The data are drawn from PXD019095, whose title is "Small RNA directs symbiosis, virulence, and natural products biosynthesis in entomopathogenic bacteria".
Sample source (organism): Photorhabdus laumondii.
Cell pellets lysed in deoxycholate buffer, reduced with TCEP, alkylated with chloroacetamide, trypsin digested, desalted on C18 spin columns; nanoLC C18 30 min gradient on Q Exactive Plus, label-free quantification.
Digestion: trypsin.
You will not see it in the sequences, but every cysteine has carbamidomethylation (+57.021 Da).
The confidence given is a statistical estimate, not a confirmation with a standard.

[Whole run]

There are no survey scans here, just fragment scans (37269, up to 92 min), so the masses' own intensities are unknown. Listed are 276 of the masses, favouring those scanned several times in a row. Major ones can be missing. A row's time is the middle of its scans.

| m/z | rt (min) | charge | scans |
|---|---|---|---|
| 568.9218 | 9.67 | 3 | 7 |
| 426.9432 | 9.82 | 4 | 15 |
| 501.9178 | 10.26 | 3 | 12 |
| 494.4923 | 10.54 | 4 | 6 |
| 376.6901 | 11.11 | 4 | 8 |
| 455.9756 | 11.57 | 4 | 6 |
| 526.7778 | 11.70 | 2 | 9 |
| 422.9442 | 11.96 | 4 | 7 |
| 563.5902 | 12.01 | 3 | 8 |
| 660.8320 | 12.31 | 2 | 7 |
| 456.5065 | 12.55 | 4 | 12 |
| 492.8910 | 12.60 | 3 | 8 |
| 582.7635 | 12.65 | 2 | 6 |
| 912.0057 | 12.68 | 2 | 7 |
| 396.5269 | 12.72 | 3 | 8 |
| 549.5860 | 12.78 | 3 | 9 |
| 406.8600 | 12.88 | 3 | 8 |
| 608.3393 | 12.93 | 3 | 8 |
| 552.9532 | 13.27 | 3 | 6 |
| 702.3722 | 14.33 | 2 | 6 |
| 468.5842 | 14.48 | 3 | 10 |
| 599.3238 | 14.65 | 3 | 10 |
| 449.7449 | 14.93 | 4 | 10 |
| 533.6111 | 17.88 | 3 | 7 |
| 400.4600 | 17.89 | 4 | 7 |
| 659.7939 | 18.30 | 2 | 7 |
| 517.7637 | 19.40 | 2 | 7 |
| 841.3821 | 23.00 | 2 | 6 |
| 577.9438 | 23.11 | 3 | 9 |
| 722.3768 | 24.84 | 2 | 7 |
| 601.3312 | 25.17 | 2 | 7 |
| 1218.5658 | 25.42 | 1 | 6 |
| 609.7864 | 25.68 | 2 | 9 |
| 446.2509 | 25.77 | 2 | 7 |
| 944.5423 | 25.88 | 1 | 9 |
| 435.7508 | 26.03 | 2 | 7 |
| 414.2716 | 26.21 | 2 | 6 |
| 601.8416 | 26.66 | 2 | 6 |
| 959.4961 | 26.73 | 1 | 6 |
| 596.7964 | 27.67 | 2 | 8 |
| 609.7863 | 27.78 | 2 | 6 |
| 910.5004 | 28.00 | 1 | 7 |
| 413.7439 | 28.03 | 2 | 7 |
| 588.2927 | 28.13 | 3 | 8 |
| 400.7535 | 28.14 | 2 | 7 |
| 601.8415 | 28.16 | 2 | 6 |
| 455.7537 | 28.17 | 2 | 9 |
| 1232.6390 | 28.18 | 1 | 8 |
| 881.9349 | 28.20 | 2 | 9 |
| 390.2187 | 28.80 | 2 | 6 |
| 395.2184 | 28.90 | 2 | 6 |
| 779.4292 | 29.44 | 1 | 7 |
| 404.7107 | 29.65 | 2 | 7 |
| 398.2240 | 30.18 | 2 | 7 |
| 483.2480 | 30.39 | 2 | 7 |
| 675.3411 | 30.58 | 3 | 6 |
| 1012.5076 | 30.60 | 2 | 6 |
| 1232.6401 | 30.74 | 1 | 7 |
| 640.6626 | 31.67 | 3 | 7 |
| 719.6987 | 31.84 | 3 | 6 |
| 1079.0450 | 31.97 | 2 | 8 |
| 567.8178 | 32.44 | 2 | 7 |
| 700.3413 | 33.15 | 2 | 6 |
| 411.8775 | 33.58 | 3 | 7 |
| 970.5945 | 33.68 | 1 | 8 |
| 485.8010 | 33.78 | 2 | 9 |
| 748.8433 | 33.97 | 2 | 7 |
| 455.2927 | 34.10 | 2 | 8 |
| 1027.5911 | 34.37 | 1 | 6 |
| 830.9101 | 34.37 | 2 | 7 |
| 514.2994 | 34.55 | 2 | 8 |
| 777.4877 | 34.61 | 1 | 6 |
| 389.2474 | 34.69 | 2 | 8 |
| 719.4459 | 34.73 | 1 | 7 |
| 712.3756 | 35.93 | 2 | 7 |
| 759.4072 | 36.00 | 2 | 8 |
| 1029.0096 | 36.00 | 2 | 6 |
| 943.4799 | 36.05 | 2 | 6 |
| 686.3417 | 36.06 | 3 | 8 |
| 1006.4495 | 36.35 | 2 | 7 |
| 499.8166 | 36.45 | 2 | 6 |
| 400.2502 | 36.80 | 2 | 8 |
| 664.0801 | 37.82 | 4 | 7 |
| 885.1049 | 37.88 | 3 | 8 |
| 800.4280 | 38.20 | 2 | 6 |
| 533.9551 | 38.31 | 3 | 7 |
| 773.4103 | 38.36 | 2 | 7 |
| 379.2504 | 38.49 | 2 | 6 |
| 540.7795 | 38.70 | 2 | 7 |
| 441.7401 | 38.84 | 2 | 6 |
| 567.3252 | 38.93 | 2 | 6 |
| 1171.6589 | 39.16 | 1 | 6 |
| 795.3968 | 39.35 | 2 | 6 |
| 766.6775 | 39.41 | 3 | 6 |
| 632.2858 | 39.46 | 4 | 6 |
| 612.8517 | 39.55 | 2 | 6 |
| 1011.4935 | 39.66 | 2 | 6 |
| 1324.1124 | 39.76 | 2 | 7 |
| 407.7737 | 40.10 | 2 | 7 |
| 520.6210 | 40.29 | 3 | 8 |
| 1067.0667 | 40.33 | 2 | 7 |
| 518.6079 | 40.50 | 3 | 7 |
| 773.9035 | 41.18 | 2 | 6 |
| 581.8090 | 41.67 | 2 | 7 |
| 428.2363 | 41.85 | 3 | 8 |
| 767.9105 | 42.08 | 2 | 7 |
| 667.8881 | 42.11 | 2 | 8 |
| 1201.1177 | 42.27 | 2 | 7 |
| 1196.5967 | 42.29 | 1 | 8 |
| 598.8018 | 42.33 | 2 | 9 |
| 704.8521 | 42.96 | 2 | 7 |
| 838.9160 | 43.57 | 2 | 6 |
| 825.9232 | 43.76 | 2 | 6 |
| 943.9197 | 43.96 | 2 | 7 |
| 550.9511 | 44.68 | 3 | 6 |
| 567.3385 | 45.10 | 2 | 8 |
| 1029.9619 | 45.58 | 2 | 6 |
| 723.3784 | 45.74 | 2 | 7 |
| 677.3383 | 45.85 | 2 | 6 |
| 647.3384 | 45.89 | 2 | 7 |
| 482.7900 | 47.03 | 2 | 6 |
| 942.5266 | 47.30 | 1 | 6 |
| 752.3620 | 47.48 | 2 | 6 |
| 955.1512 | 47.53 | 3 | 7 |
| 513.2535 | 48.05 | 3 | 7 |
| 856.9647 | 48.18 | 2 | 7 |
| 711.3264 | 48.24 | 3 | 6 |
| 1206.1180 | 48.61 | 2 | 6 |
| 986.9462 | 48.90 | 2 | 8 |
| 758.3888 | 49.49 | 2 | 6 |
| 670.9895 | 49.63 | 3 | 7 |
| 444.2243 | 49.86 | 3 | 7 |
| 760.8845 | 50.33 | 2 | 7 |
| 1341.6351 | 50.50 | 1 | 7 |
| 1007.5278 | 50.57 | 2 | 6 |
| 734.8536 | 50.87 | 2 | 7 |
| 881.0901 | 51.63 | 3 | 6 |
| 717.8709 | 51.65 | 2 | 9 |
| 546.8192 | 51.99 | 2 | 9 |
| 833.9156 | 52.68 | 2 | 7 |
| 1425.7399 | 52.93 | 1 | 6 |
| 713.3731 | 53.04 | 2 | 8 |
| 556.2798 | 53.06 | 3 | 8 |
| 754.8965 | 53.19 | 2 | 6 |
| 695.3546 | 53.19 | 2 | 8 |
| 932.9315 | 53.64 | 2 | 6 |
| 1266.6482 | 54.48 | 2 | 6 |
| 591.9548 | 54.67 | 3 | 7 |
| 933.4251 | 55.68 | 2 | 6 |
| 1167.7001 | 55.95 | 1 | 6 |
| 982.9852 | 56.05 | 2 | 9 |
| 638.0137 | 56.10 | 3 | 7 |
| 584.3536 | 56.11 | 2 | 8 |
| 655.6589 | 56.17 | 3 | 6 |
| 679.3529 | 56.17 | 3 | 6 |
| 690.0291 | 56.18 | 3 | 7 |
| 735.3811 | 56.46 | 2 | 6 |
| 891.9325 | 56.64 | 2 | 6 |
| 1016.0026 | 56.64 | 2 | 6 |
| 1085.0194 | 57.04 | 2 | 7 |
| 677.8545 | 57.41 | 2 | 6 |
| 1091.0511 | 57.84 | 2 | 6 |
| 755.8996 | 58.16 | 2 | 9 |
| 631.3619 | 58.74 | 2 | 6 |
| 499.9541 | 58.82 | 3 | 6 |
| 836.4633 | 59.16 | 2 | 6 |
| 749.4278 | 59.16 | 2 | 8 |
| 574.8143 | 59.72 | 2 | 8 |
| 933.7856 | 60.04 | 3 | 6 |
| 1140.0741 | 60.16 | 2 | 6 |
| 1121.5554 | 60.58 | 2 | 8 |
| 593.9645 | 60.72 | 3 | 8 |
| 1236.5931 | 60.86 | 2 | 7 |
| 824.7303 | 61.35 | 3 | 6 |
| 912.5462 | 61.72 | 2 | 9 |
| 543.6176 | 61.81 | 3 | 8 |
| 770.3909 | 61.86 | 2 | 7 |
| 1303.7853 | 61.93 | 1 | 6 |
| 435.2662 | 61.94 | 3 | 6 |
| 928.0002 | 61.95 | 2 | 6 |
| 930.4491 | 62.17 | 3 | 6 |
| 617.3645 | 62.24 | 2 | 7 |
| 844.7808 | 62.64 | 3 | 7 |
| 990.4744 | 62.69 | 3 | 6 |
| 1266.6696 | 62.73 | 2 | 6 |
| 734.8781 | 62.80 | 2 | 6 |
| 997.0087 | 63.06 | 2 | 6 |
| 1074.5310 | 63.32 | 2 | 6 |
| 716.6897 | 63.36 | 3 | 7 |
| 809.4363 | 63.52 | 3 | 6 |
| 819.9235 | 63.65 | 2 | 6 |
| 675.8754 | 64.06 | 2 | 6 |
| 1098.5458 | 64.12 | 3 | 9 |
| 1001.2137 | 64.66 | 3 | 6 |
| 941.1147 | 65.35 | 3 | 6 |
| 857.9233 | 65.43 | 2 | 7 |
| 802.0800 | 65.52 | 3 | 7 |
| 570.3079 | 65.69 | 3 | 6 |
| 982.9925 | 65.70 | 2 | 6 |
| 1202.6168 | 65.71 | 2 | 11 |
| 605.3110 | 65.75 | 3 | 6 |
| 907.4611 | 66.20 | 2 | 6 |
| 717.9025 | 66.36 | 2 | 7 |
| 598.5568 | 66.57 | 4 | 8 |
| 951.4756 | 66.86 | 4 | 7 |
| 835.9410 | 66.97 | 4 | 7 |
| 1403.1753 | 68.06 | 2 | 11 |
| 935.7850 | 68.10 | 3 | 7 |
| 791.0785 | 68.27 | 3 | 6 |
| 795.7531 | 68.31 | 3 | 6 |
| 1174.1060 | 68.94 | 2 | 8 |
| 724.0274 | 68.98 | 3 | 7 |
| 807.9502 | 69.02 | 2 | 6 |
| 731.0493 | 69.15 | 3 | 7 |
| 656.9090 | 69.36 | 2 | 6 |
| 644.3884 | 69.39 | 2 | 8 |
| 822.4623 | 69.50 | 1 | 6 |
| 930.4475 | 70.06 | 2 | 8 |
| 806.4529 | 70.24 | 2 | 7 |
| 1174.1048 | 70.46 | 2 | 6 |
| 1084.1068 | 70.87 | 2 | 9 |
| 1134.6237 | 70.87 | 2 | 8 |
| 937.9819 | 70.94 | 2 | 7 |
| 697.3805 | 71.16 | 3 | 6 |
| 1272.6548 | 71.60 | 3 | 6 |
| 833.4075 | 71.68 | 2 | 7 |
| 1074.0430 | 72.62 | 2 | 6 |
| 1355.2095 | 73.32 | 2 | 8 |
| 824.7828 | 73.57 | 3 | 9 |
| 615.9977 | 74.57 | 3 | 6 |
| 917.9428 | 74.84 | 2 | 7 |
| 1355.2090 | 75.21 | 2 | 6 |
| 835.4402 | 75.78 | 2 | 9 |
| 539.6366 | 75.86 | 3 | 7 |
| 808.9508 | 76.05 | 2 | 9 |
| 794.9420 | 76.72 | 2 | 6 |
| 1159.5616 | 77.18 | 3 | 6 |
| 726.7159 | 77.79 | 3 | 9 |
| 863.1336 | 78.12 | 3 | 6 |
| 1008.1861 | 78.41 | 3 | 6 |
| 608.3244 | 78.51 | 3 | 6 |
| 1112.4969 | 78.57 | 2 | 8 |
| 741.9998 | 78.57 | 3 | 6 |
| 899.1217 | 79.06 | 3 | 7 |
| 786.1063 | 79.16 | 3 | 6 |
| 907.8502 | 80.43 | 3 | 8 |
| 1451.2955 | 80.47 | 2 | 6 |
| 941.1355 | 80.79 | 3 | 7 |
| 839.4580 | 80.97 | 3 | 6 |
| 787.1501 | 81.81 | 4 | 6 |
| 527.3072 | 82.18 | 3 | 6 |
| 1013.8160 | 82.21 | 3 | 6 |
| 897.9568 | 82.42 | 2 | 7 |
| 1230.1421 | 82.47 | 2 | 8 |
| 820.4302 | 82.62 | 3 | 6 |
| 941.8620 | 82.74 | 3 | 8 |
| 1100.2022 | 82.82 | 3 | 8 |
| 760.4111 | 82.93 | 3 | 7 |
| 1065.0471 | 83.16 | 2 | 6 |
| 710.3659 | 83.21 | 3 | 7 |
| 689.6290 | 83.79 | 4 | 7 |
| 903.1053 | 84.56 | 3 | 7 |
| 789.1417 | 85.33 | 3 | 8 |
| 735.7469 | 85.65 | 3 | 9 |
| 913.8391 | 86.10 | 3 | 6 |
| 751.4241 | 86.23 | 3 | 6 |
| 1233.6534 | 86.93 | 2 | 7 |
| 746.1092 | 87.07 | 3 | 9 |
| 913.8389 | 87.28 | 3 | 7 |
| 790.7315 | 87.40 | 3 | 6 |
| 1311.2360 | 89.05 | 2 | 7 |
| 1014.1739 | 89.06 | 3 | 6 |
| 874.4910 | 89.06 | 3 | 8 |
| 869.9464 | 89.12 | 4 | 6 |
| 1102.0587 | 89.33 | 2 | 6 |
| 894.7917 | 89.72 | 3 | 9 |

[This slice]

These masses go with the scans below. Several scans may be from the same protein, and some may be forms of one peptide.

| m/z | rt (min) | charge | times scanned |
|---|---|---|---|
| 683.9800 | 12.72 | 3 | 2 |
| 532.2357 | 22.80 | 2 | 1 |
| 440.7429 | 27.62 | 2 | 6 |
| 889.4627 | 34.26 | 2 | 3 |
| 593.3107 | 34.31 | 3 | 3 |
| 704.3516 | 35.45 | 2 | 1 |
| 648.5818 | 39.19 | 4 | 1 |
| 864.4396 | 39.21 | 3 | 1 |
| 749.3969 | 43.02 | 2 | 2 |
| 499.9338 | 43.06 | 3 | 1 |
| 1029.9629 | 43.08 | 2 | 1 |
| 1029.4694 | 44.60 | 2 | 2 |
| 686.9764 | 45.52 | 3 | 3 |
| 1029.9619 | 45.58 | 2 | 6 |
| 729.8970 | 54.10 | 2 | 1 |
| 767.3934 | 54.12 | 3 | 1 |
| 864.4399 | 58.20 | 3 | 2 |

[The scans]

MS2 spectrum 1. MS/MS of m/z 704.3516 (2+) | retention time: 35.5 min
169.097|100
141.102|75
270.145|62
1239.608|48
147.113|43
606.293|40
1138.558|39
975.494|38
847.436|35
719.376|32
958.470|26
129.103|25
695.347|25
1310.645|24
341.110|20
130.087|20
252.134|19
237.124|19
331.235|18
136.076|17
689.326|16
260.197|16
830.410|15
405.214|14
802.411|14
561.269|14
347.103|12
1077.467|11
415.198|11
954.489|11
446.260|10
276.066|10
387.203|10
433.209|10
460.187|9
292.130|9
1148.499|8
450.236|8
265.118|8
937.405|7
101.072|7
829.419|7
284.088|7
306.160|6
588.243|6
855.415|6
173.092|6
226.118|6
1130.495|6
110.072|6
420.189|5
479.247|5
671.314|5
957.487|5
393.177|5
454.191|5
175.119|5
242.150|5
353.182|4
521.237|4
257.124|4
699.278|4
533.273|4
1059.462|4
Proposed sequence: PATYQQICDAIK (confidence 0.99)
Source protein: Glyceraldehyde-3-phosphate dehydrogenase (gapA, A0A6L9JG18)
Marked peaks:
ion	m/z
y1	147.113
y2	260.197
y3	331.235
y4	446.260
y5	606.293
y6	719.376
y7	847.436
y8	975.494
y9	1138.558
y10	1239.608
y11	1310.645
b2	169.097
b3	270.145
b4	433.209
b5	561.269
b6	689.326
b7	802.411
b9	1077.467
b10	1148.499
y1-H2O	129.103
y1-NH3	130.087
y7-H2O	829.419
y7-NH3	830.410
y8-H2O	957.487
y8-NH3	958.470
y8-H2O++	479.247
b3-H2O	252.134
b4-H2O	415.198
b6-H2O	671.314
b9-H2O	1059.462
b10-H2O	1130.495
a2	141.102
a3	242.150
a4	405.214
a5	533.273
precursor-H2O++	695.347
AT internal	173.092
TY-CO internal	237.124
QQ internal	257.124
TY internal	265.118
CD internal	276.066
YQ internal	292.130
CDA internal	347.103
TYQ internal	393.177
YQQ internal	420.189
ICDA internal	460.187
TYQQ internal	521.237
imm. Q	101.072
imm. Y	136.076

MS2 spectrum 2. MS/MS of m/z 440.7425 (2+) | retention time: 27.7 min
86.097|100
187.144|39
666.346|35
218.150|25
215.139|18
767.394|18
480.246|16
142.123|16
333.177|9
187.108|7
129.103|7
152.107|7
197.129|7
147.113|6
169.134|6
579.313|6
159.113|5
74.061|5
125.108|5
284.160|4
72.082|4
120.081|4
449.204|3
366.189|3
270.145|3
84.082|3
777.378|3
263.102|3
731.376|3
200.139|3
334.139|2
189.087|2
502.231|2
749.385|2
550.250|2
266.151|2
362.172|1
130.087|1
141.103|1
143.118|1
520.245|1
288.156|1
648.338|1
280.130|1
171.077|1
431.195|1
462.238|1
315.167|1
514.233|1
Proposed sequence: LTSVFDAK (confidence 0.99)
Source protein: Glyceraldehyde-3-phosphate dehydrogenase (gapA, A0A6L9JG18)
Marked peaks:
ion	m/z
y1	147.113
y2	218.150
y3	333.177
y4	480.246
y5	579.313
y6	666.346
y7	767.394
b2	215.139
y1-H2O	129.103
y1-NH3	130.087
y2-H2O	200.139
y3-H2O	315.167
y4-H2O	462.238
y6-H2O	648.338
y7-H2O	749.385
b2-H2O	197.129
b3-H2O	284.160
a2	187.144
SV-CO internal	159.113
TS-H2O internal	171.077
SV internal	187.108
TS internal	189.087
FD internal	263.102
TSV-H2O internal	270.145
TSV internal	288.156
FDA internal	334.139
VFD internal	362.172
SVFD internal	449.204
imm. V	72.082
imm. T	74.061
imm. K-NH3	84.082
imm. L/I	86.097
imm. F	120.081

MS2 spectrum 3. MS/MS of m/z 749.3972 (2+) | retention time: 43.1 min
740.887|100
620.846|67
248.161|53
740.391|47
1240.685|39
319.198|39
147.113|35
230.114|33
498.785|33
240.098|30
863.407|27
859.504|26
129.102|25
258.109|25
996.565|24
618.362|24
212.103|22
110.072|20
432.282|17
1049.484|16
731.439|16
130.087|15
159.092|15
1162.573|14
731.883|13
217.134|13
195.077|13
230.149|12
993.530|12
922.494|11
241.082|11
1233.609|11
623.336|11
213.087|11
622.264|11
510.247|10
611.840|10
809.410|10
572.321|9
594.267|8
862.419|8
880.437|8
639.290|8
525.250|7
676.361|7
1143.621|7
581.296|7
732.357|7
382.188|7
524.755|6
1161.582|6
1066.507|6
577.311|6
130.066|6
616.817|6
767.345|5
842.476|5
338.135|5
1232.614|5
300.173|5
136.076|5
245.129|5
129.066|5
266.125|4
Proposed sequence: QEPFHQIWLATK (confidence 0.99)
Source protein: Iron-sulfur cluster assembly protein CyaY (cyaY, Q7MYN3)
Marked peaks:
ion	m/z
y1	147.113
y2	248.161
y3	319.198
y4	432.282
y5	618.362
y6	731.439
y7	859.504
y8	996.565
y8++	498.785
y9++	572.321
y10	1240.685
y10++	620.846
b2	258.109
b5	639.290
b6	767.345
b7	880.437
b8	1066.507
y1-H2O	129.102
y1-NH3	130.087
y2-H2O	230.149
y7-NH3	842.476
y10-H2O++	611.840
b2-H2O	240.098
b2-NH3	241.082
b3-NH3	338.135
b5-NH3	622.264
b7-H2O	862.419
b7-NH3	863.407
b8-NH3	1049.484
b8-H2O++	524.755
b8-NH3++	525.250
b9-H2O	1161.582
b9-NH3	1162.573
b9-H2O++	581.296
b10-H2O	1232.614
b10-NH3	1233.609
b10-H2O++	616.817
a2	230.114
precursor-H2O++	740.391
precursor-NH3++	740.887
PF-CO internal	217.134
PF internal	245.129
HQ internal	266.125
IW internal	300.173
PFH internal	382.188
PFHQ internal	510.247
PFHQI internal	623.336
PFHQIW internal	809.410
imm. H	110.072
imm. W	159.092

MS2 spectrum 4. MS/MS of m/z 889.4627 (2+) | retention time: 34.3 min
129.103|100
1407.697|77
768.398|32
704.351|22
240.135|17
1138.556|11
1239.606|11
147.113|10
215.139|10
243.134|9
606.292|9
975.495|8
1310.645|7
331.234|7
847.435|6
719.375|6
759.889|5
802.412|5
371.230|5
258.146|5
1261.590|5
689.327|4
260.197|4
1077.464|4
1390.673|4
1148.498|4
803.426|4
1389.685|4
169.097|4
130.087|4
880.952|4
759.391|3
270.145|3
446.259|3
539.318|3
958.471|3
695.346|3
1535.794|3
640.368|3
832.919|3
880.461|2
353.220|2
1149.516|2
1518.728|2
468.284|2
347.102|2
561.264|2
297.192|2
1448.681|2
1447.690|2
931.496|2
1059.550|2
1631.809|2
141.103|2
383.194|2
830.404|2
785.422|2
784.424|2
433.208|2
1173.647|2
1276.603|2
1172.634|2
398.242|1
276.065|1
Against scan 1, the neutral mass is about 370.22 Da heavier. Recurring here: scan 1's y4, y5, y6, y7, y8, y9, y10 and y11. Shifted by that mass: that scan's b2 to 539.318 (b5 here), b3 to 640.368 (b6 here), b4 to 803.426 (b7 here), b5 to 931.496 (b8 here), b6 to 1059.550 (b9 here).
Proposed sequence: LEKPATYQQICDAIK (confidence 0.99)
Source protein: Glyceraldehyde-3-phosphate dehydrogenase (gapA, A0A6L9JG18)
Marked peaks:
ion	m/z
y1	147.113
y2	260.197
y3	331.234
y4	446.259
y5	606.292
y6	719.375
y7	847.435
y8	975.495
y9	1138.556
y10	1239.606
y11	1310.645
y12	1407.697
y12++	704.351
y13	1535.794
y13++	768.398
y14++	832.919
b2	243.134
b3	371.230
b4	468.284
b5	539.318
b6	640.368
b7	803.426
b8	931.496
b9	1059.550
b10	1172.634
b12	1447.690
b13	1518.728
b14	1631.809
y1-H2O	129.103
y1-NH3	130.087
y7-NH3	830.404
y8-NH3	958.471
y9-NH3++	561.264
y12-H2O	1389.685
y12-NH3	1390.673
y12-H2O++	695.346
y13-H2O++	759.391
b3-H2O	353.220
b7-H2O	785.422
a2	215.139
precursor-H2O++	880.461
precursor-NH3++	880.952
PA-CO internal	141.103
PA internal	169.097
EK-H2O internal	240.135
EK internal	258.146
PAT internal	270.145
CD internal	276.065
KPA internal	297.192
CDA internal	347.102
KPAT internal	398.242
PATY internal	433.208
PATYQQ internal	689.327
y13-H2O++ iso1	759.889
b10 iso1	1173.647
b12 iso1	1448.681

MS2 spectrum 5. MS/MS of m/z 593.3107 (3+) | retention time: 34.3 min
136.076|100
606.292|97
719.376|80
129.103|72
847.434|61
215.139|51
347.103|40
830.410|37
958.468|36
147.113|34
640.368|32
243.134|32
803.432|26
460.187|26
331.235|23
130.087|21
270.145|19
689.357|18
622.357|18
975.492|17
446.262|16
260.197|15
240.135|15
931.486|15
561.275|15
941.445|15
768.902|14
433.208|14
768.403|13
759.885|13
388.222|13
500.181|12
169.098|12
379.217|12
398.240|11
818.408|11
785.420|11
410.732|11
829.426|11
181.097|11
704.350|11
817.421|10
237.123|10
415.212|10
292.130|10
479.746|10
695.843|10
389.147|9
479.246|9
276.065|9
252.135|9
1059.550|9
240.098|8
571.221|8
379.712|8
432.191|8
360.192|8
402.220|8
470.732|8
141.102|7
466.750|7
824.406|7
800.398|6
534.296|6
The same neutral mass as scan 4, in a different charge state and at about the same time. Shared peaks include that scan's y3, y4, y5, y6, y7, y8, y12++ and y13++.
Proposed sequence: LEKPATYQQICDAIK (confidence 0.99)
Source protein: Glyceraldehyde-3-phosphate dehydrogenase (gapA, A0A6L9JG18)
Marked peaks:
ion	m/z
y1	147.113
y2	260.197
y3	331.235
y4	446.262
y5	606.292
y6	719.376
y6++	360.192
y7	847.434
y8	975.492
y12++	704.350
y13++	768.403
b2	243.134
b6	640.368
b7	803.432
b7++	402.220
b8	931.486
b9	1059.550
y1-H2O	129.103
y1-NH3	130.087
y7-H2O	829.426
y7-NH3	830.410
y7-H2O++	415.212
y8-NH3	958.468
y8-H2O++	479.246
y9-NH3++	561.275
y12-NH3++	695.843
y14-NH3++	824.406
b6-H2O	622.357
b7-H2O	785.420
a2	215.139
PA-CO internal	141.102
PA internal	169.098
PAT-H2O internal	252.135
PAT internal	270.145
CD internal	276.065
YQ internal	292.130
CDA internal	347.103
ICD internal	389.147
KPAT internal	398.240
PATY internal	433.208
ICDA internal	460.187
imm. Y	136.076
y8-H2O++ iso1	479.746
y13++ iso1	768.902

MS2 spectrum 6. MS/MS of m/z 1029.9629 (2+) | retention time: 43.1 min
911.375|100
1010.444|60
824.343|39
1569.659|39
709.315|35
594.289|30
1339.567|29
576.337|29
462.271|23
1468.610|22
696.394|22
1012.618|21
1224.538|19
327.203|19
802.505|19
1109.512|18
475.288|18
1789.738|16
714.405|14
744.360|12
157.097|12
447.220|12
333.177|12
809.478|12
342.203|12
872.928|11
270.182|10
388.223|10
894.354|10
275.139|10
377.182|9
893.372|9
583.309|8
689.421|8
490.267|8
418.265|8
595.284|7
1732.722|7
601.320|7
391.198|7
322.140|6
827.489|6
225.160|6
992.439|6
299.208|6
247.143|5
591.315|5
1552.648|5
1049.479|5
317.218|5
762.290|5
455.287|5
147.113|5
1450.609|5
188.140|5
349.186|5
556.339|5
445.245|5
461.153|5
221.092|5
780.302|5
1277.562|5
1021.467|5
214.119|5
Proposed sequence: GVLGYTEDDVVSN[Deamidated]DFNGEK (confidence 0.98)
Source protein: Glyceraldehyde-3-phosphate dehydrogenase (gapA, A0A6L9JG18)
Marked peaks:
ion	m/z
y1	147.113
y3	333.177
y4	447.220
y5	594.289
y6	709.315
y7	824.343
y8	911.375
y9	1010.444
y10	1109.512
y11	1224.538
y12	1339.567
y13	1468.610
y14	1569.659
y15	1732.722
y16	1789.738
b2	157.097
b3	270.182
b4	327.203
b5	490.267
b6	591.315
b10	1049.479
y8-H2O	893.372
y8-NH3	894.354
y9-H2O	992.439
y13-H2O	1450.609
a4	299.208
a5	462.271
GY internal	221.092
GYT internal	322.140
TEDD internal	461.153
y5 iso1	595.284

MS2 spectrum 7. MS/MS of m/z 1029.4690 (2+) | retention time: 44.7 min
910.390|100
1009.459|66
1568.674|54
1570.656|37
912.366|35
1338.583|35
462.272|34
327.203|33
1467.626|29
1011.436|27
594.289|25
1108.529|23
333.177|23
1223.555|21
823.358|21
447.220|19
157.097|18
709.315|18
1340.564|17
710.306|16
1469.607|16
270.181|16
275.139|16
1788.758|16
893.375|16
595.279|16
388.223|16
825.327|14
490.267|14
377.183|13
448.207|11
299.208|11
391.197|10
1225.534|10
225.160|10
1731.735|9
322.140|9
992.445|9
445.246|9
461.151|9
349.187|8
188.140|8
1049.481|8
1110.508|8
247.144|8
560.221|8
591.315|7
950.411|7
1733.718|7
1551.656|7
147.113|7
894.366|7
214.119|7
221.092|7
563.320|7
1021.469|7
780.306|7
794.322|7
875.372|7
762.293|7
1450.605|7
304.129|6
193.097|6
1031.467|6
Compared with scan 6, this peptide measures about 0.99 Da lighter. Recurring here: that scan's b5, b6, b10, y1, y3, y4, y5 and y6. Moved by the same mass: scan 6's y7 to 823.358, y8 to 910.390, y9 to 1009.459, y10 to 1108.529, y11 to 1223.555.
Proposed sequence: GVLGYTEDDVVSNDFNGEK (confidence 0.99)
Source protein: Glyceraldehyde-3-phosphate dehydrogenase (gapA, A0A6L9JG18)
Marked peaks:
ion	m/z
y1	147.113
y3	333.177
y4	447.220
y5	594.289
y6	709.315
y7	823.358
y8	910.390
y9	1009.459
y10	1108.529
y11	1223.555
y12	1338.583
y13	1467.626
y14	1568.674
y15	1731.735
y16	1788.758
b2	157.097
b3	270.181
b4	327.203
b5	490.267
b6	591.315
b9	950.411
b10	1049.481
y13-NH3	1450.605
y14-NH3	1551.656
b10-H2O	1031.467
a4	299.208
a5	462.272
a6	563.320
GY-CO internal	193.097
GY internal	221.092
GYT-H2O internal	304.129
GYT internal	322.140
TEDD internal	461.151

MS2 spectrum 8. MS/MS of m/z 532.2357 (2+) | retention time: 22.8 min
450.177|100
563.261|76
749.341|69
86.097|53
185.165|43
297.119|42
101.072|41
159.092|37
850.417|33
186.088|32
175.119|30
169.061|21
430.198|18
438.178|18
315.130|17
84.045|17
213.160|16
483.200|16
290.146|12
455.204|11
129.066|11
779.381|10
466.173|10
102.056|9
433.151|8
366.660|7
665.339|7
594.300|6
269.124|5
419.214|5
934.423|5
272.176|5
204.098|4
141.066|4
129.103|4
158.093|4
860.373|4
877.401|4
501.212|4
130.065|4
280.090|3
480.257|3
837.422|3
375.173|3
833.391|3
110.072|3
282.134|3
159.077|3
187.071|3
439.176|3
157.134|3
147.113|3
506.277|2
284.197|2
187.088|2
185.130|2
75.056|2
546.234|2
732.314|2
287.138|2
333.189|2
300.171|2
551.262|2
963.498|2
Proposed sequence: EGQWICDR (confidence 0.99)
Source protein: Iron-sulfur cluster assembly protein CyaY (cyaY, Q7MYN3)
Marked peaks:
ion	m/z
y1	175.119
y2	290.146
y3	450.177
y4	563.261
y4++	282.134
y5	749.341
y5++	375.173
y6	877.401
y7	934.423
b2	187.071
b3	315.130
b4	501.212
y1-NH3	158.093
y3-NH3	433.151
y4-NH3	546.234
y5-NH3	732.314
y5-NH3++	366.660
y6-NH3	860.373
y6-H2O++	430.198
b2-H2O	169.061
b3-H2O	297.119
b4-H2O	483.200
a1	102.056
a2	159.077
a3	287.138
GQ internal	186.088
WI-CO internal	272.176
WI internal	300.171
imm. E-H2O	84.045
imm. L/I	86.097
imm. Q	101.072
imm. W	159.092
GQ internal iso1	187.088
Looks chimeric with: VIANANFTGR, 2+, precursor 531.79. Ions: b2 213.160, b3 284.197, y3 333.189, y4 480.257, y5 594.300, y6 665.339, y7 779.381, y8 850.417, y9 963.498

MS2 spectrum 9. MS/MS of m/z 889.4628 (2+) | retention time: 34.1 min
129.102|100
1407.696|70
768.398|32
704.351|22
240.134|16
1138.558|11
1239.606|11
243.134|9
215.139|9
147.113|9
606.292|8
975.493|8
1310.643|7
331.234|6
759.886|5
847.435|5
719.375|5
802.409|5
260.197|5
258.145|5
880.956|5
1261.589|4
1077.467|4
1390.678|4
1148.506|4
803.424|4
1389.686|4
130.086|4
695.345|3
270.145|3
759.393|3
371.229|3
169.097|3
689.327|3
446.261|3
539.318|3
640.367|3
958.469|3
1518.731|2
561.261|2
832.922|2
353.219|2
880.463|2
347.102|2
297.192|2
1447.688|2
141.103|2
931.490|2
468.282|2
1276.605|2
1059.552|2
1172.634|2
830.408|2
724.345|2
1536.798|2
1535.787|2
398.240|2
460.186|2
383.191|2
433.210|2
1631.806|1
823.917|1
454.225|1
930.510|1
Same precursor as scan 4 and at about the same time. The peaks in common include that scan's y9, y10, y11, y12, y12++, y13, y13++ and y14++.
Proposed sequence: LEKPATYQQICDAIK (confidence 0.99)
Source protein: Glyceraldehyde-3-phosphate dehydrogenase (gapA, A0A6L9JG18)
Marked peaks:
ion	m/z
y1	147.113
y2	260.197
y3	331.234
y4	446.261
y5	606.292
y6	719.375
y7	847.435
y8	975.493
y9	1138.558
y10	1239.606
y11	1310.643
y12	1407.696
y12++	704.351
y13	1535.787
y13++	768.398
y14++	832.922
b2	243.134
b3	371.229
b4	468.282
b5	539.318
b6	640.367
b7	803.424
b8	931.490
b9	1059.552
b10	1172.634
b12	1447.688
b12++	724.345
b13	1518.731
b14	1631.806
y1-H2O	129.102
y1-NH3	130.086
y7-NH3	830.408
y8-NH3	958.469
y12-H2O	1389.686
y12-NH3	1390.678
y12-H2O++	695.345
y13-H2O++	759.393
y14-H2O++	823.917
b3-H2O	353.219
a2	215.139
precursor-H2O++	880.463
precursor-NH3++	880.956
PA-CO internal	141.103
PA internal	169.097
EK-H2O internal	240.134
EK internal	258.145
PAT internal	270.145
KPA internal	297.192
CDA internal	347.102
KPAT internal	398.240
PATY internal	433.210
ICDA internal	460.186
PATYQ internal	561.261
PATYQQ internal	689.327
y13-H2O++ iso1	759.886
y13 iso1	1536.798

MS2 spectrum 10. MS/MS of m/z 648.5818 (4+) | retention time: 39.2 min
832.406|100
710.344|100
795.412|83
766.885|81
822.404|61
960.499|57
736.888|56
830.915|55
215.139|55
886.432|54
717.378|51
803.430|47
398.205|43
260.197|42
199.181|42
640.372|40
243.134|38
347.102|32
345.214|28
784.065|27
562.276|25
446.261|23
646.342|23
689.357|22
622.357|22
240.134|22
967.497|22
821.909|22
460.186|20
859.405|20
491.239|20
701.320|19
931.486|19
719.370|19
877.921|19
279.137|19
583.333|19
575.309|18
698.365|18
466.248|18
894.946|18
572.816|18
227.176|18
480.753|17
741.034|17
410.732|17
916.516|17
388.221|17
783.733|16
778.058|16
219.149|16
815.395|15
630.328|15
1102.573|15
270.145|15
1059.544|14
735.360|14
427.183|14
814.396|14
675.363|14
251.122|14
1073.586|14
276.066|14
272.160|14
Compared with scan 9, this peptide measures about 813.39 Da heavier. The peaks in common include that scan's b2, b6, b7, b8, b9 and y2. Moved by the same mass: scan 9's y1 to 960.499 (y9 here).
Proposed sequence: LEKPATYQQICDAIKDAAEGELK (confidence 0.99)
Source protein: Glyceraldehyde-3-phosphate dehydrogenase (gapA, A0A6L9JG18)
Marked peaks:
ion	m/z
y2	260.197
y4	446.261
y5	575.309
y6	646.342
y7	717.378
y8	832.406
y9	960.499
y9++	480.753
y10	1073.586
y11++	572.816
y12++	630.328
y13++	710.344
y14++	766.885
y15++	830.915
y16++	894.946
y20+++	741.034
y21+++	783.733
b2	243.134
b6	640.372
b7	803.430
b8	931.486
b8++	466.248
b9	1059.544
y8-H2O	814.396
y15-H2O++	821.909
y15-NH3++	822.404
y16-NH3++	886.432
b6-H2O	622.357
a2	215.139
PAT internal	270.145
CD internal	276.066
CDA internal	347.102
ICDA internal	460.186
y21+++ iso1	784.065

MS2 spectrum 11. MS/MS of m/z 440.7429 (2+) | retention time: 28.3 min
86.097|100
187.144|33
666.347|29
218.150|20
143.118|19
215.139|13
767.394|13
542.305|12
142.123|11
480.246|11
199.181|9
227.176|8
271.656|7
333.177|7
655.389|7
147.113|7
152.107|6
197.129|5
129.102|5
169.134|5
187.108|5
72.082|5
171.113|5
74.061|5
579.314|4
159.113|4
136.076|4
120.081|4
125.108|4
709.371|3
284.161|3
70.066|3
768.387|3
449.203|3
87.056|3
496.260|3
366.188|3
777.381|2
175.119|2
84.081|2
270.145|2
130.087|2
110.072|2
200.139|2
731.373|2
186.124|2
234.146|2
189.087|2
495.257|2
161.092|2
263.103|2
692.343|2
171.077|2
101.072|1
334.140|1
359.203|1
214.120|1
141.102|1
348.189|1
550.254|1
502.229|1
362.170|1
Same precursor as scan 2. Recurring here: scan 2's b2, y1, y2, y3, y4, y5, y6 and y7.
Proposed sequence: LTSVFDAK (confidence 0.99)
Source protein: Glyceraldehyde-3-phosphate dehydrogenase (gapA, A0A6L9JG18)
Marked peaks:
ion	m/z
y1	147.113
y2	218.150
y3	333.177
y4	480.246
y5	579.314
y6	666.347
y7	767.394
b2	215.139
y1-H2O	129.102
y1-NH3	130.087
y2-H2O	200.139
b2-H2O	197.129
b3-H2O	284.161
a2	187.144
SV-CO internal	159.113
TS-CO internal	161.092
TS-H2O internal	171.077
SV internal	187.108
TS internal	189.087
FD internal	263.103
FDA internal	334.140
VFD internal	362.170
SVFD internal	449.203
imm. V	72.082
imm. T	74.061
imm. K-NH3	84.081
imm. L/I	86.097
imm. F	120.081
y7 iso1	768.387

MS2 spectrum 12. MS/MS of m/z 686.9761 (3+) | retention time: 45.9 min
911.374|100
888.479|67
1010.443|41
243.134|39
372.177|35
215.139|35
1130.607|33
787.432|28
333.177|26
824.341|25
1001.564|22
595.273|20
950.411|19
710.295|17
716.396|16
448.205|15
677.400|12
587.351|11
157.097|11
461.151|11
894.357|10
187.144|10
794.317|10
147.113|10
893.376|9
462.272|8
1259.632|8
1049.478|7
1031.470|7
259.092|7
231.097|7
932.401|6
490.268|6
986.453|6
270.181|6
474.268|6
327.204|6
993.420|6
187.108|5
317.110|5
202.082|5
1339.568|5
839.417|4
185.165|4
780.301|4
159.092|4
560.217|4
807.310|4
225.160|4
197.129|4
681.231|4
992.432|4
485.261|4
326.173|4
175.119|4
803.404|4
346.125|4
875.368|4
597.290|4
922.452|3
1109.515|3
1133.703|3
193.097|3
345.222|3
Same neutral mass as scan 6, at another charge, but 3 min later. A modification may sit on another residue here, which would move the fragments between the two sites. The peaks in common include that scan's b10, y1, y3, y7, y8, y9, y10 and y12.
Proposed sequence: GVLGYTEDDVVSNDFN[Deamidated]GEK (confidence 0.99)
Source protein: Glyceraldehyde-3-phosphate dehydrogenase (gapA, A0A6L9JG18)
Marked peaks:
ion	m/z
y1	147.113
y3	333.177
y4	448.205
y5	595.273
y6	710.295
y7	824.341
y8	911.374
y9	1010.443
y10	1109.515
y12	1339.568
b2	157.097
b3	270.181
b4	327.204
b5	490.268
b9	950.411
b10	1049.478
y7-NH3	807.310
y9-H2O	992.432
y9-NH3	993.420
b9-H2O	932.401
b10-H2O	1031.470
a5	462.272
VS internal	187.108
SN internal	202.082
TE internal	231.097
SND internal	317.110
TED internal	346.125
TEDD internal	461.151

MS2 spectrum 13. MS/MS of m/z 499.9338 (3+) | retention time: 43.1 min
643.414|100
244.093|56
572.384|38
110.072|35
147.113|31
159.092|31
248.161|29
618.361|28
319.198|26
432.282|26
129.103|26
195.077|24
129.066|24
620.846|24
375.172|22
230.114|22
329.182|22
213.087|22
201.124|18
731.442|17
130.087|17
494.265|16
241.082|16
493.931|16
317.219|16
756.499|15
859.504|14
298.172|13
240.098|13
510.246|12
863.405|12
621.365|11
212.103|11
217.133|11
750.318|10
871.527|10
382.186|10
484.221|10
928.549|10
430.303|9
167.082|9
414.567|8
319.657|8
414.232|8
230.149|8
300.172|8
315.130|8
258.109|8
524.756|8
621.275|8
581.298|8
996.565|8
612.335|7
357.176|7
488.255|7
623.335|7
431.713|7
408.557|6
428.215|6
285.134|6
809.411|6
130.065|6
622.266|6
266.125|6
The same neutral mass as scan 3, in a different charge state and at about the same time. Shared peaks include scan 3's y2, y3, y4, y5, y6, y7, y8 and y10++.
Proposed sequence: QEPFHQIWLATK (confidence 0.99)
Source protein: Iron-sulfur cluster assembly protein CyaY (cyaY, Q7MYN3)
Marked peaks:
ion	m/z
y1	147.113
y2	248.161
y3	319.198
y4	432.282
y5	618.361
y6	731.442
y7	859.504
y8	996.565
y10++	620.846
y10+++	414.232
b2	258.109
y1-H2O	129.103
y1-NH3	130.087
y2-H2O	230.149
y10-NH3++	612.335
b2-H2O	240.098
b2-NH3	241.082
b4-H2O	484.221
b5-H2O	621.275
b5-NH3	622.266
b6-NH3	750.318
b6-H2O++	375.172
b7-NH3	863.405
b7-H2O++	431.713
b8-H2O++	524.756
b9-H2O++	581.298
a2	230.114
precursor-H2O+++	493.931
HQ internal	266.125
FH internal	285.134
IW internal	300.172
PFH internal	382.186
PFHQ internal	510.246
PFHQI internal	623.335
PFHQIW internal	809.411
imm. H	110.072
imm. W	159.092
y10+++ iso1	414.567
precursor-H2O+++ iso1	494.265
Looks chimeric with: AGDIAAAIGLK, 2+, precursor 500.30. Ions: b2 129.066, b3 244.093, y3 317.219, b4 357.176, b5 428.215, y4 430.303, y6 572.384, y7 643.414, y8 756.499, y9 871.527, y10 928.549

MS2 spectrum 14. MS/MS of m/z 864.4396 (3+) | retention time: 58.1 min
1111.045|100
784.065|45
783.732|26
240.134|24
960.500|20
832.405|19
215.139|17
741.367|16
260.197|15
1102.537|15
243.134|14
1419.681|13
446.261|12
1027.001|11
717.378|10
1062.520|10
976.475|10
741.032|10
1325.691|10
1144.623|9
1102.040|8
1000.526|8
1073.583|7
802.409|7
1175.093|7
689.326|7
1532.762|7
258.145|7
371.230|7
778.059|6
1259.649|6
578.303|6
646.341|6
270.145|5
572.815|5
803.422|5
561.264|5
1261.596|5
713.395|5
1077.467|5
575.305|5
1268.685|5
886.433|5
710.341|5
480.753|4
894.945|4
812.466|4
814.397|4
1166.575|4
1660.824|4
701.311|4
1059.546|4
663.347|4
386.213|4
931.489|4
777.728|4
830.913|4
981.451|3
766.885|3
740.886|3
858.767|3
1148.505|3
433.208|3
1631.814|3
Same neutral mass as scan 10, in a different charge state, but 19 min later. Recurring here: scan 10's y10, y11++, y13++, y14++, y15++, y16++, y20+++ and y21+++.
Proposed sequence: LEKPATYQQICDAIKDAAEGELK (confidence 0.99)
Source protein: Glyceraldehyde-3-phosphate dehydrogenase (gapA, A0A6L9JG18)
Marked peaks:
ion	m/z
y2	260.197
y4	446.261
y5	575.305
y6	646.341
y7	717.378
y8	832.405
y9	960.500
y9++	480.753
y10	1073.583
y11	1144.623
y11++	572.815
y12	1259.649
y13	1419.681
y13++	710.341
y14	1532.762
y14++	766.885
y15	1660.824
y15++	830.913
y16++	894.945
y17++	976.475
y18++	1027.001
y19++	1062.520
y20++	1111.045
y20+++	741.032
y21++	1175.093
y21+++	783.732
b2	243.134
b3	371.230
b8	931.489
b9	1059.546
b14	1631.814
b20++	1102.040
y8-H2O	814.397
y16-NH3++	886.433
y20-NH3++	1102.537
b10-NH3++	578.303
a2	215.139
precursor-NH3+++	858.767
EK-H2O internal	240.134
EK internal	258.145
PAT internal	270.145
PATY internal	433.208
PATYQ internal	561.264
PATYQQ internal	689.326
y20+++ iso1	741.367
y21+++ iso1	784.065

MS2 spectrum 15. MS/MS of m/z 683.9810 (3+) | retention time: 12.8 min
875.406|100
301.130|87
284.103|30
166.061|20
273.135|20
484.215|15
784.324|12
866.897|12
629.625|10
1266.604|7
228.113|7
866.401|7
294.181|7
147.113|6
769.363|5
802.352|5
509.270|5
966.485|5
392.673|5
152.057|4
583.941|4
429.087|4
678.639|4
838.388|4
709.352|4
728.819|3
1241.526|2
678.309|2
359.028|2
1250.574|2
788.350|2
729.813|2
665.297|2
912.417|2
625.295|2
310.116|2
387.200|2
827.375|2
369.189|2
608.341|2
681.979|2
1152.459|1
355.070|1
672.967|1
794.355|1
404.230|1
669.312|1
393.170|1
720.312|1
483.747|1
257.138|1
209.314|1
Proposed sequence: unidentified

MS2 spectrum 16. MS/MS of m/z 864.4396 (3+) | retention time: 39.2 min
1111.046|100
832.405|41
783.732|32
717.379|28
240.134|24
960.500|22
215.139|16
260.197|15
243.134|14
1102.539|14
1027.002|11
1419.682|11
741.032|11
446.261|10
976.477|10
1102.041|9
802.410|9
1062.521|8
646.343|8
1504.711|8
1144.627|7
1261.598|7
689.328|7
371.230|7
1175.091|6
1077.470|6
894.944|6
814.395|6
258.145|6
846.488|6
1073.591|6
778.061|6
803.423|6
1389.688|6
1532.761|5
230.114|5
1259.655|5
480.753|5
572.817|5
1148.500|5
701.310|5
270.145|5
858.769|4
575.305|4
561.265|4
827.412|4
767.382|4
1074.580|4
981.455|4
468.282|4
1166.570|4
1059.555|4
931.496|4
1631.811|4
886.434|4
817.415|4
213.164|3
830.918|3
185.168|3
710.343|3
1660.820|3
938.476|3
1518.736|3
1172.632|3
Same precursor as scan 14, but 19 min earlier. Shared peaks include that scan's y16++, y17++, y18++, y19++, y20++, y20+++, y21++ and y21+++.
Proposed sequence: LEKPATYQQICDAIKDAAEGELK (confidence 0.99)
Source protein: Glyceraldehyde-3-phosphate dehydrogenase (gapA, A0A6L9JG18)
Marked peaks:
ion	m/z
y2	260.197
y4	446.261
y5	575.305
y6	646.343
y7	717.379
y8	832.405
y9	960.500
y9++	480.753
y10	1073.591
y11	1144.627
y11++	572.817
y12	1259.655
y13	1419.682
y13++	710.343
y14	1532.761
y15	1660.820
y15++	830.918
y16++	894.944
y17++	976.477
y18++	1027.002
y19++	1062.521
y20++	1111.046
y20+++	741.032
y21++	1175.091
y21+++	783.732
b2	243.134
b3	371.230
b4	468.282
b7	803.423
b8	931.496
b9	1059.555
b10	1172.632
b13	1518.736
b14	1631.811
b20++	1102.041
b21++	1166.570
y8-H2O	814.395
y16-NH3++	886.434
y20-NH3++	1102.539
a2	215.139
precursor-NH3+++	858.769
EK-H2O internal	240.134
EK internal	258.145
PAT internal	270.145
PATYQ internal	561.265
PATYQQ internal	689.328
y10 iso1	1074.580

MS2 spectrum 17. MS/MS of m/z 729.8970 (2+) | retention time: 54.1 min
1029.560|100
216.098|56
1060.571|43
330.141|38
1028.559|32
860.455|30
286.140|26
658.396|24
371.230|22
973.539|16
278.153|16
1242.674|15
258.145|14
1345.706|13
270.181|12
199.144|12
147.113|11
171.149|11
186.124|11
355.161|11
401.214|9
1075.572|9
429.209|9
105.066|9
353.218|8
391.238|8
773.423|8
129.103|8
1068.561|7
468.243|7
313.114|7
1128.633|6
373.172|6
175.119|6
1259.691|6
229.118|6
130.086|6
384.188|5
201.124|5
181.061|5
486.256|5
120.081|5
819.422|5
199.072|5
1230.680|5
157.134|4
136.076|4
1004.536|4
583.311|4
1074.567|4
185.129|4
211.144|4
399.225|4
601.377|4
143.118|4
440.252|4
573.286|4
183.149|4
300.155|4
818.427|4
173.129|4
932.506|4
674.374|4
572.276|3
Proposed sequence: no reliable match

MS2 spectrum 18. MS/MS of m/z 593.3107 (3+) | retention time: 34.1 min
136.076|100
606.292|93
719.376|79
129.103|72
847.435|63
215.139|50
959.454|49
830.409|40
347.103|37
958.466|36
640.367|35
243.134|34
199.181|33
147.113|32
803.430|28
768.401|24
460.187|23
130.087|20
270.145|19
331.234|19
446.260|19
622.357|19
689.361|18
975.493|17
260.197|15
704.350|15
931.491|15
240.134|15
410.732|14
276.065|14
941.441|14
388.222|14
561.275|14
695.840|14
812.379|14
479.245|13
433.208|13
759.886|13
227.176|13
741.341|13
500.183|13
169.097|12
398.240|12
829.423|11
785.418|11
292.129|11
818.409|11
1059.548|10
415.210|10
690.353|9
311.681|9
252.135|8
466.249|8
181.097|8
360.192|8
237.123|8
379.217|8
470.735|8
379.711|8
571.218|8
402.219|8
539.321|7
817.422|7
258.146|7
The same precursor as scan 5 and at about the same time. Shared peaks include that scan's y4, y5, y6, y6++, y7, y8, y12++ and y13++.
Proposed sequence: LEKPATYQQICDAIK (confidence 0.99)
Source protein: Glyceraldehyde-3-phosphate dehydrogenase (gapA, A0A6L9JG18)
Marked peaks:
ion	m/z
y1	147.113
y2	260.197
y3	331.234
y4	446.260
y5	606.292
y6	719.376
y6++	360.192
y7	847.435
y8	975.493
y12++	704.350
y13++	768.401
b2	243.134
b5	539.321
b6	640.367
b7	803.430
b7++	402.219
b8	931.491
b8++	466.249
b9	1059.548
y1-H2O	129.103
y1-NH3	130.087
y7-H2O	829.423
y7-NH3	830.409
y8-NH3	958.466
y8-H2O++	479.245
y9-NH3++	561.275
y12-NH3++	695.840
b6-H2O	622.357
b6-H2O++	311.681
b7-H2O	785.418
a2	215.139
PA internal	169.097
EK-H2O internal	240.134
PAT-H2O internal	252.135
EK internal	258.146
PAT internal	270.145
CD internal	276.065
YQ internal	292.129
CDA internal	347.103
KPAT internal	398.240
PATY internal	433.208
ICDA internal	460.187
imm. Y	136.076

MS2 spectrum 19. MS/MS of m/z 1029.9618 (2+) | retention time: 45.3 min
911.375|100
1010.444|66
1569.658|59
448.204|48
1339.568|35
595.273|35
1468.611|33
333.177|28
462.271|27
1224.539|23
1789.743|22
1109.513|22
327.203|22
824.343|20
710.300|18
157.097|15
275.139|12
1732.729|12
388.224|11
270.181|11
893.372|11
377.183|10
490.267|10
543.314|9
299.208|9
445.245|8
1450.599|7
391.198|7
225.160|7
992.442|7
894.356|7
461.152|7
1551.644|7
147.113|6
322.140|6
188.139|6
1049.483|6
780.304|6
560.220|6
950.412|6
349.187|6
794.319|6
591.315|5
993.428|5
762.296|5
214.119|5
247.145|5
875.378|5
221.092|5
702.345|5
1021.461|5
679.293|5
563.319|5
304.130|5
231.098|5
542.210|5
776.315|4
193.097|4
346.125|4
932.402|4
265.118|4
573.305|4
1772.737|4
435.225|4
Same precursor as scan 6, but 2 min later. A modification may sit on another residue here, which would move the fragments between the two sites. Recurring here: scan 6's y9, y10, y11, y12, y13, y14, y15 and y16.
Proposed sequence: GVLGYTEDDVVSNDFN[Deamidated]GEK (confidence 0.99)
Source protein: Glyceraldehyde-3-phosphate dehydrogenase (gapA, A0A6L9JG18)
Marked peaks:
ion	m/z
y1	147.113
y3	333.177
y4	448.204
y5	595.273
y6	710.300
y7	824.343
y8	911.375
y9	1010.444
y10	1109.513
y11	1224.539
y12	1339.568
y13	1468.611
y14	1569.658
y15	1732.729
y16	1789.743
b2	157.097
b3	270.181
b4	327.203
b5	490.267
b6	591.315
b9	950.412
b10	1049.483
y8-H2O	893.372
y8-NH3	894.356
y9-H2O	992.442
y13-H2O	1450.599
y14-H2O	1551.644
b6-H2O	573.305
b7-H2O	702.345
b9-H2O	932.402
a4	299.208
a5	462.271
a6	563.319
GY-CO internal	193.097
GY internal	221.092
TE internal	231.098
YT internal	265.118
GYT-H2O internal	304.130
GYT internal	322.140
TED internal	346.125
LGYT internal	435.225
TEDD internal	461.152

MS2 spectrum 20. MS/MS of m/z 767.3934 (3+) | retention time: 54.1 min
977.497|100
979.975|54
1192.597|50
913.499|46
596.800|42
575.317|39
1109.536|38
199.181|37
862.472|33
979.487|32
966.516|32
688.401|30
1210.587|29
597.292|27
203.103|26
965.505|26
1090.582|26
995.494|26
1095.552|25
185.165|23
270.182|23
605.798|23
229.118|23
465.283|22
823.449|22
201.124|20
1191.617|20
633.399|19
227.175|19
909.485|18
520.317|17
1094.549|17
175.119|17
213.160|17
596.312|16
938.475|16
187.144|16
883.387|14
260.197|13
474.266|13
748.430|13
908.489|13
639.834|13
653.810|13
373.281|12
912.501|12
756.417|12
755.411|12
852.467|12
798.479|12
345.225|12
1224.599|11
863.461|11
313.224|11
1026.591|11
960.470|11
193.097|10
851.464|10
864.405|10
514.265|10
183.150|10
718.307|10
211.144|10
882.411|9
Proposed sequence: none found

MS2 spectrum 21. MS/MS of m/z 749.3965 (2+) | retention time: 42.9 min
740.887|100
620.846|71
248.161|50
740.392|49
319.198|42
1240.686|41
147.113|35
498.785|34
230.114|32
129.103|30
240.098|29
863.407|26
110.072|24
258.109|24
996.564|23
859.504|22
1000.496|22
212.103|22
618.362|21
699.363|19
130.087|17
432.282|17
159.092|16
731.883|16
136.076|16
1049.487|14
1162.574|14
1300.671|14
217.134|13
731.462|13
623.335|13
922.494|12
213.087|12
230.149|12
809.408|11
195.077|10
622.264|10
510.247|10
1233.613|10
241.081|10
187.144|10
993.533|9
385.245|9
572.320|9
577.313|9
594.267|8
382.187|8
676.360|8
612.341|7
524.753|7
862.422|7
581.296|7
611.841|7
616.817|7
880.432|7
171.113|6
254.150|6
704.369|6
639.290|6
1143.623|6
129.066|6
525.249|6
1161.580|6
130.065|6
The same neutral mass as scan 13, at another charge and at about the same time. Shared peaks include that scan's y1, y2, y3, y4, y5, y7, y8 and y10++.
Proposed sequence: QEPFHQIWLATK (confidence 0.99)
Source protein: Iron-sulfur cluster assembly protein CyaY (cyaY, Q7MYN3)
Marked peaks:
ion	m/z
y1	147.113
y2	248.161
y3	319.198
y4	432.282
y5	618.362
y7	859.504
y8	996.564
y8++	498.785
y9	1143.623
y9++	572.320
y10	1240.686
y10++	620.846
b2	258.109
b5	639.290
b7	880.432
y1-H2O	129.103
y1-NH3	130.087
y2-H2O	230.149
y10-H2O++	611.841
b2-H2O	240.098
b2-NH3	241.081
b5-NH3	622.264
b7-H2O	862.422
b7-NH3	863.407
b8-NH3	1049.487
b8-H2O++	524.753
b8-NH3++	525.249
b9-H2O	1161.580
b9-NH3	1162.574
b9-H2O++	581.296
b10-NH3	1233.613
b10-H2O++	616.817
a2	230.114
precursor-H2O++	740.392
precursor-NH3++	740.887
PFH internal	382.187
PFHQ internal	510.247
PFHQI internal	623.335
PFHQIW internal	809.408
imm. H	110.072
imm. W	159.092
y10-H2O++ iso1	612.341

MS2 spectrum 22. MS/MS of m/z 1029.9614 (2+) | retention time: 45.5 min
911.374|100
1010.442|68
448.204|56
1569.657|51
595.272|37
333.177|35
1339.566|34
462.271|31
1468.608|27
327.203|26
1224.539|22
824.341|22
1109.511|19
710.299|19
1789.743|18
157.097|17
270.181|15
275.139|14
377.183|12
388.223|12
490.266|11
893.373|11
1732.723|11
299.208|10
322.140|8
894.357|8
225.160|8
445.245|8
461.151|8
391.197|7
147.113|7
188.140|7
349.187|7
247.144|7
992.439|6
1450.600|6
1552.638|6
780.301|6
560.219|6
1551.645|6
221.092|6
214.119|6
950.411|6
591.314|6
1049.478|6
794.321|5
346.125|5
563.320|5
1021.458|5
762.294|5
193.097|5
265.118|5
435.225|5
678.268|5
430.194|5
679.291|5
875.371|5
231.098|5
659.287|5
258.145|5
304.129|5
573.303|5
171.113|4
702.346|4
The same precursor as scan 19 and at about the same time. Recurring here: scan 19's y9, y10, y11, y12, y13, y14, y15 and y16.
Proposed sequence: GVLGYTEDDVVSNDFN[Deamidated]GEK (confidence 0.99)
Source protein: Glyceraldehyde-3-phosphate dehydrogenase (gapA, A0A6L9JG18)
Marked peaks:
ion	m/z
y1	147.113
y3	333.177
y4	448.204
y5	595.272
y6	710.299
y7	824.341
y8	911.374
y9	1010.442
y10	1109.511
y11	1224.539
y12	1339.566
y13	1468.608
y14	1569.657
y15	1732.723
y16	1789.743
b2	157.097
b3	270.181
b4	327.203
b5	490.266
b6	591.314
b9	950.411
b10	1049.478
y2-H2O	258.145
y4-H2O	430.194
y9-H2O	992.439
y13-H2O	1450.600
y14-H2O	1551.645
y14-NH3	1552.638
b6-H2O	573.303
b7-H2O	702.346
a4	299.208
a5	462.271
a6	563.320
LG internal	171.113
GY-CO internal	193.097
GY internal	221.092
TE internal	231.098
YT internal	265.118
GYT-H2O internal	304.129
GYT internal	322.140
TED internal	346.125
LGYT internal	435.225
TEDD internal	461.151

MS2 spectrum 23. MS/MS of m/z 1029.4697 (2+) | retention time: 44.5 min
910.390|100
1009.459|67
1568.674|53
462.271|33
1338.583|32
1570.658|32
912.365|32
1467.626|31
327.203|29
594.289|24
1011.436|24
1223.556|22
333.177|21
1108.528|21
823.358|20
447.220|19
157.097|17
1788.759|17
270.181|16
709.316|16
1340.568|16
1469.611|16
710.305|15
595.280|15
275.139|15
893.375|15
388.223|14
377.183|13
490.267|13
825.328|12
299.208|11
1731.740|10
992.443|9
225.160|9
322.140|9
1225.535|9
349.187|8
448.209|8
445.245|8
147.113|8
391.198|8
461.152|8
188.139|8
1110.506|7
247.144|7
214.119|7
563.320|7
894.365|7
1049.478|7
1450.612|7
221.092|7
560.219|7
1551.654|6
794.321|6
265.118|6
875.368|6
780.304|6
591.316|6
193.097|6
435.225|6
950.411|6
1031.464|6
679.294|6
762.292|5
The same precursor as scan 7 and at about the same time. The peaks in common include that scan's y9, y10, y11, y12, y13, y14, y15 and y16.
Proposed sequence: GVLGYTEDDVVSNDFNGEK (confidence 0.99)
Source protein: Glyceraldehyde-3-phosphate dehydrogenase (gapA, A0A6L9JG18)
Marked peaks:
ion	m/z
y1	147.113
y3	333.177
y4	447.220
y5	594.289
y6	709.316
y7	823.358
y8	910.390
y9	1009.459
y10	1108.528
y11	1223.556
y12	1338.583
y13	1467.626
y14	1568.674
y15	1731.740
y16	1788.759
b2	157.097
b3	270.181
b4	327.203
b5	490.267
b6	591.316
b9	950.411
b10	1049.478
y14-NH3	1551.654
b10-H2O	1031.464
a4	299.208
a5	462.271
a6	563.320
GY-CO internal	193.097
GY internal	221.092
YT internal	265.118
GYT internal	322.140
LGYT internal	435.225
TEDD internal	461.152

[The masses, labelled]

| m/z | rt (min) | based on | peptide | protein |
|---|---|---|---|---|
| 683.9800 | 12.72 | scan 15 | unknown | - |
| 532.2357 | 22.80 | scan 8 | EGQWICDR | cyaY |
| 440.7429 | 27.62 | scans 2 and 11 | LTSVFDAK | gapA |
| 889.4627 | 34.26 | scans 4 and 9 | LEKPATYQQICDAIK | gapA |
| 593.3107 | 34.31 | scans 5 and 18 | LEKPATYQQICDAIK | gapA |
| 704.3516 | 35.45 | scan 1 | PATYQQICDAIK | gapA |
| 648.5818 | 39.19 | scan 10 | LEKPATYQQICDAIKDAAEGELK | gapA |
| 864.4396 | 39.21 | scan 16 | LEKPATYQQICDAIKDAAEGELK | gapA |
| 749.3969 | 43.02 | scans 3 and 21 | QEPFHQIWLATK | cyaY |
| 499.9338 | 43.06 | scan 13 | QEPFHQIWLATK | cyaY |
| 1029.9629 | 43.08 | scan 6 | GVLGYTEDDVVSN[Deamidated]DFNGEK | gapA |
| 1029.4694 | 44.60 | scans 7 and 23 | GVLGYTEDDVVSNDFNGEK | gapA |
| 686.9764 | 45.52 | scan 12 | GVLGYTEDDVVSNDFN[Deamidated]GEK | gapA |
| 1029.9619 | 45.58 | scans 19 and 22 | GVLGYTEDDVVSNDFN[Deamidated]GEK | gapA |
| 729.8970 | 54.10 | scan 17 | unknown | - |
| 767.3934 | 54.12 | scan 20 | unknown | - |
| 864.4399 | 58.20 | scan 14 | LEKPATYQQICDAIKDAAEGELK | gapA |

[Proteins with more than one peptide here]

- Scans 1, 2, 4, 5, 6, 7, 9, 10, 11, 12, 14, 16, 18, 19, 22 and 23: 5 peptides of Glyceraldehyde-3-phosphate dehydrogenase (gapA, A0A6L9JG18). These scans cover residues 247-296 of its 331 residues.
- Scans 3, 8, 13 and 21: 2 peptides of Iron-sulfur cluster assembly protein CyaY (cyaY, Q7MYN3). These scans cover residues 54-65 and 75-82 of its 106 residues.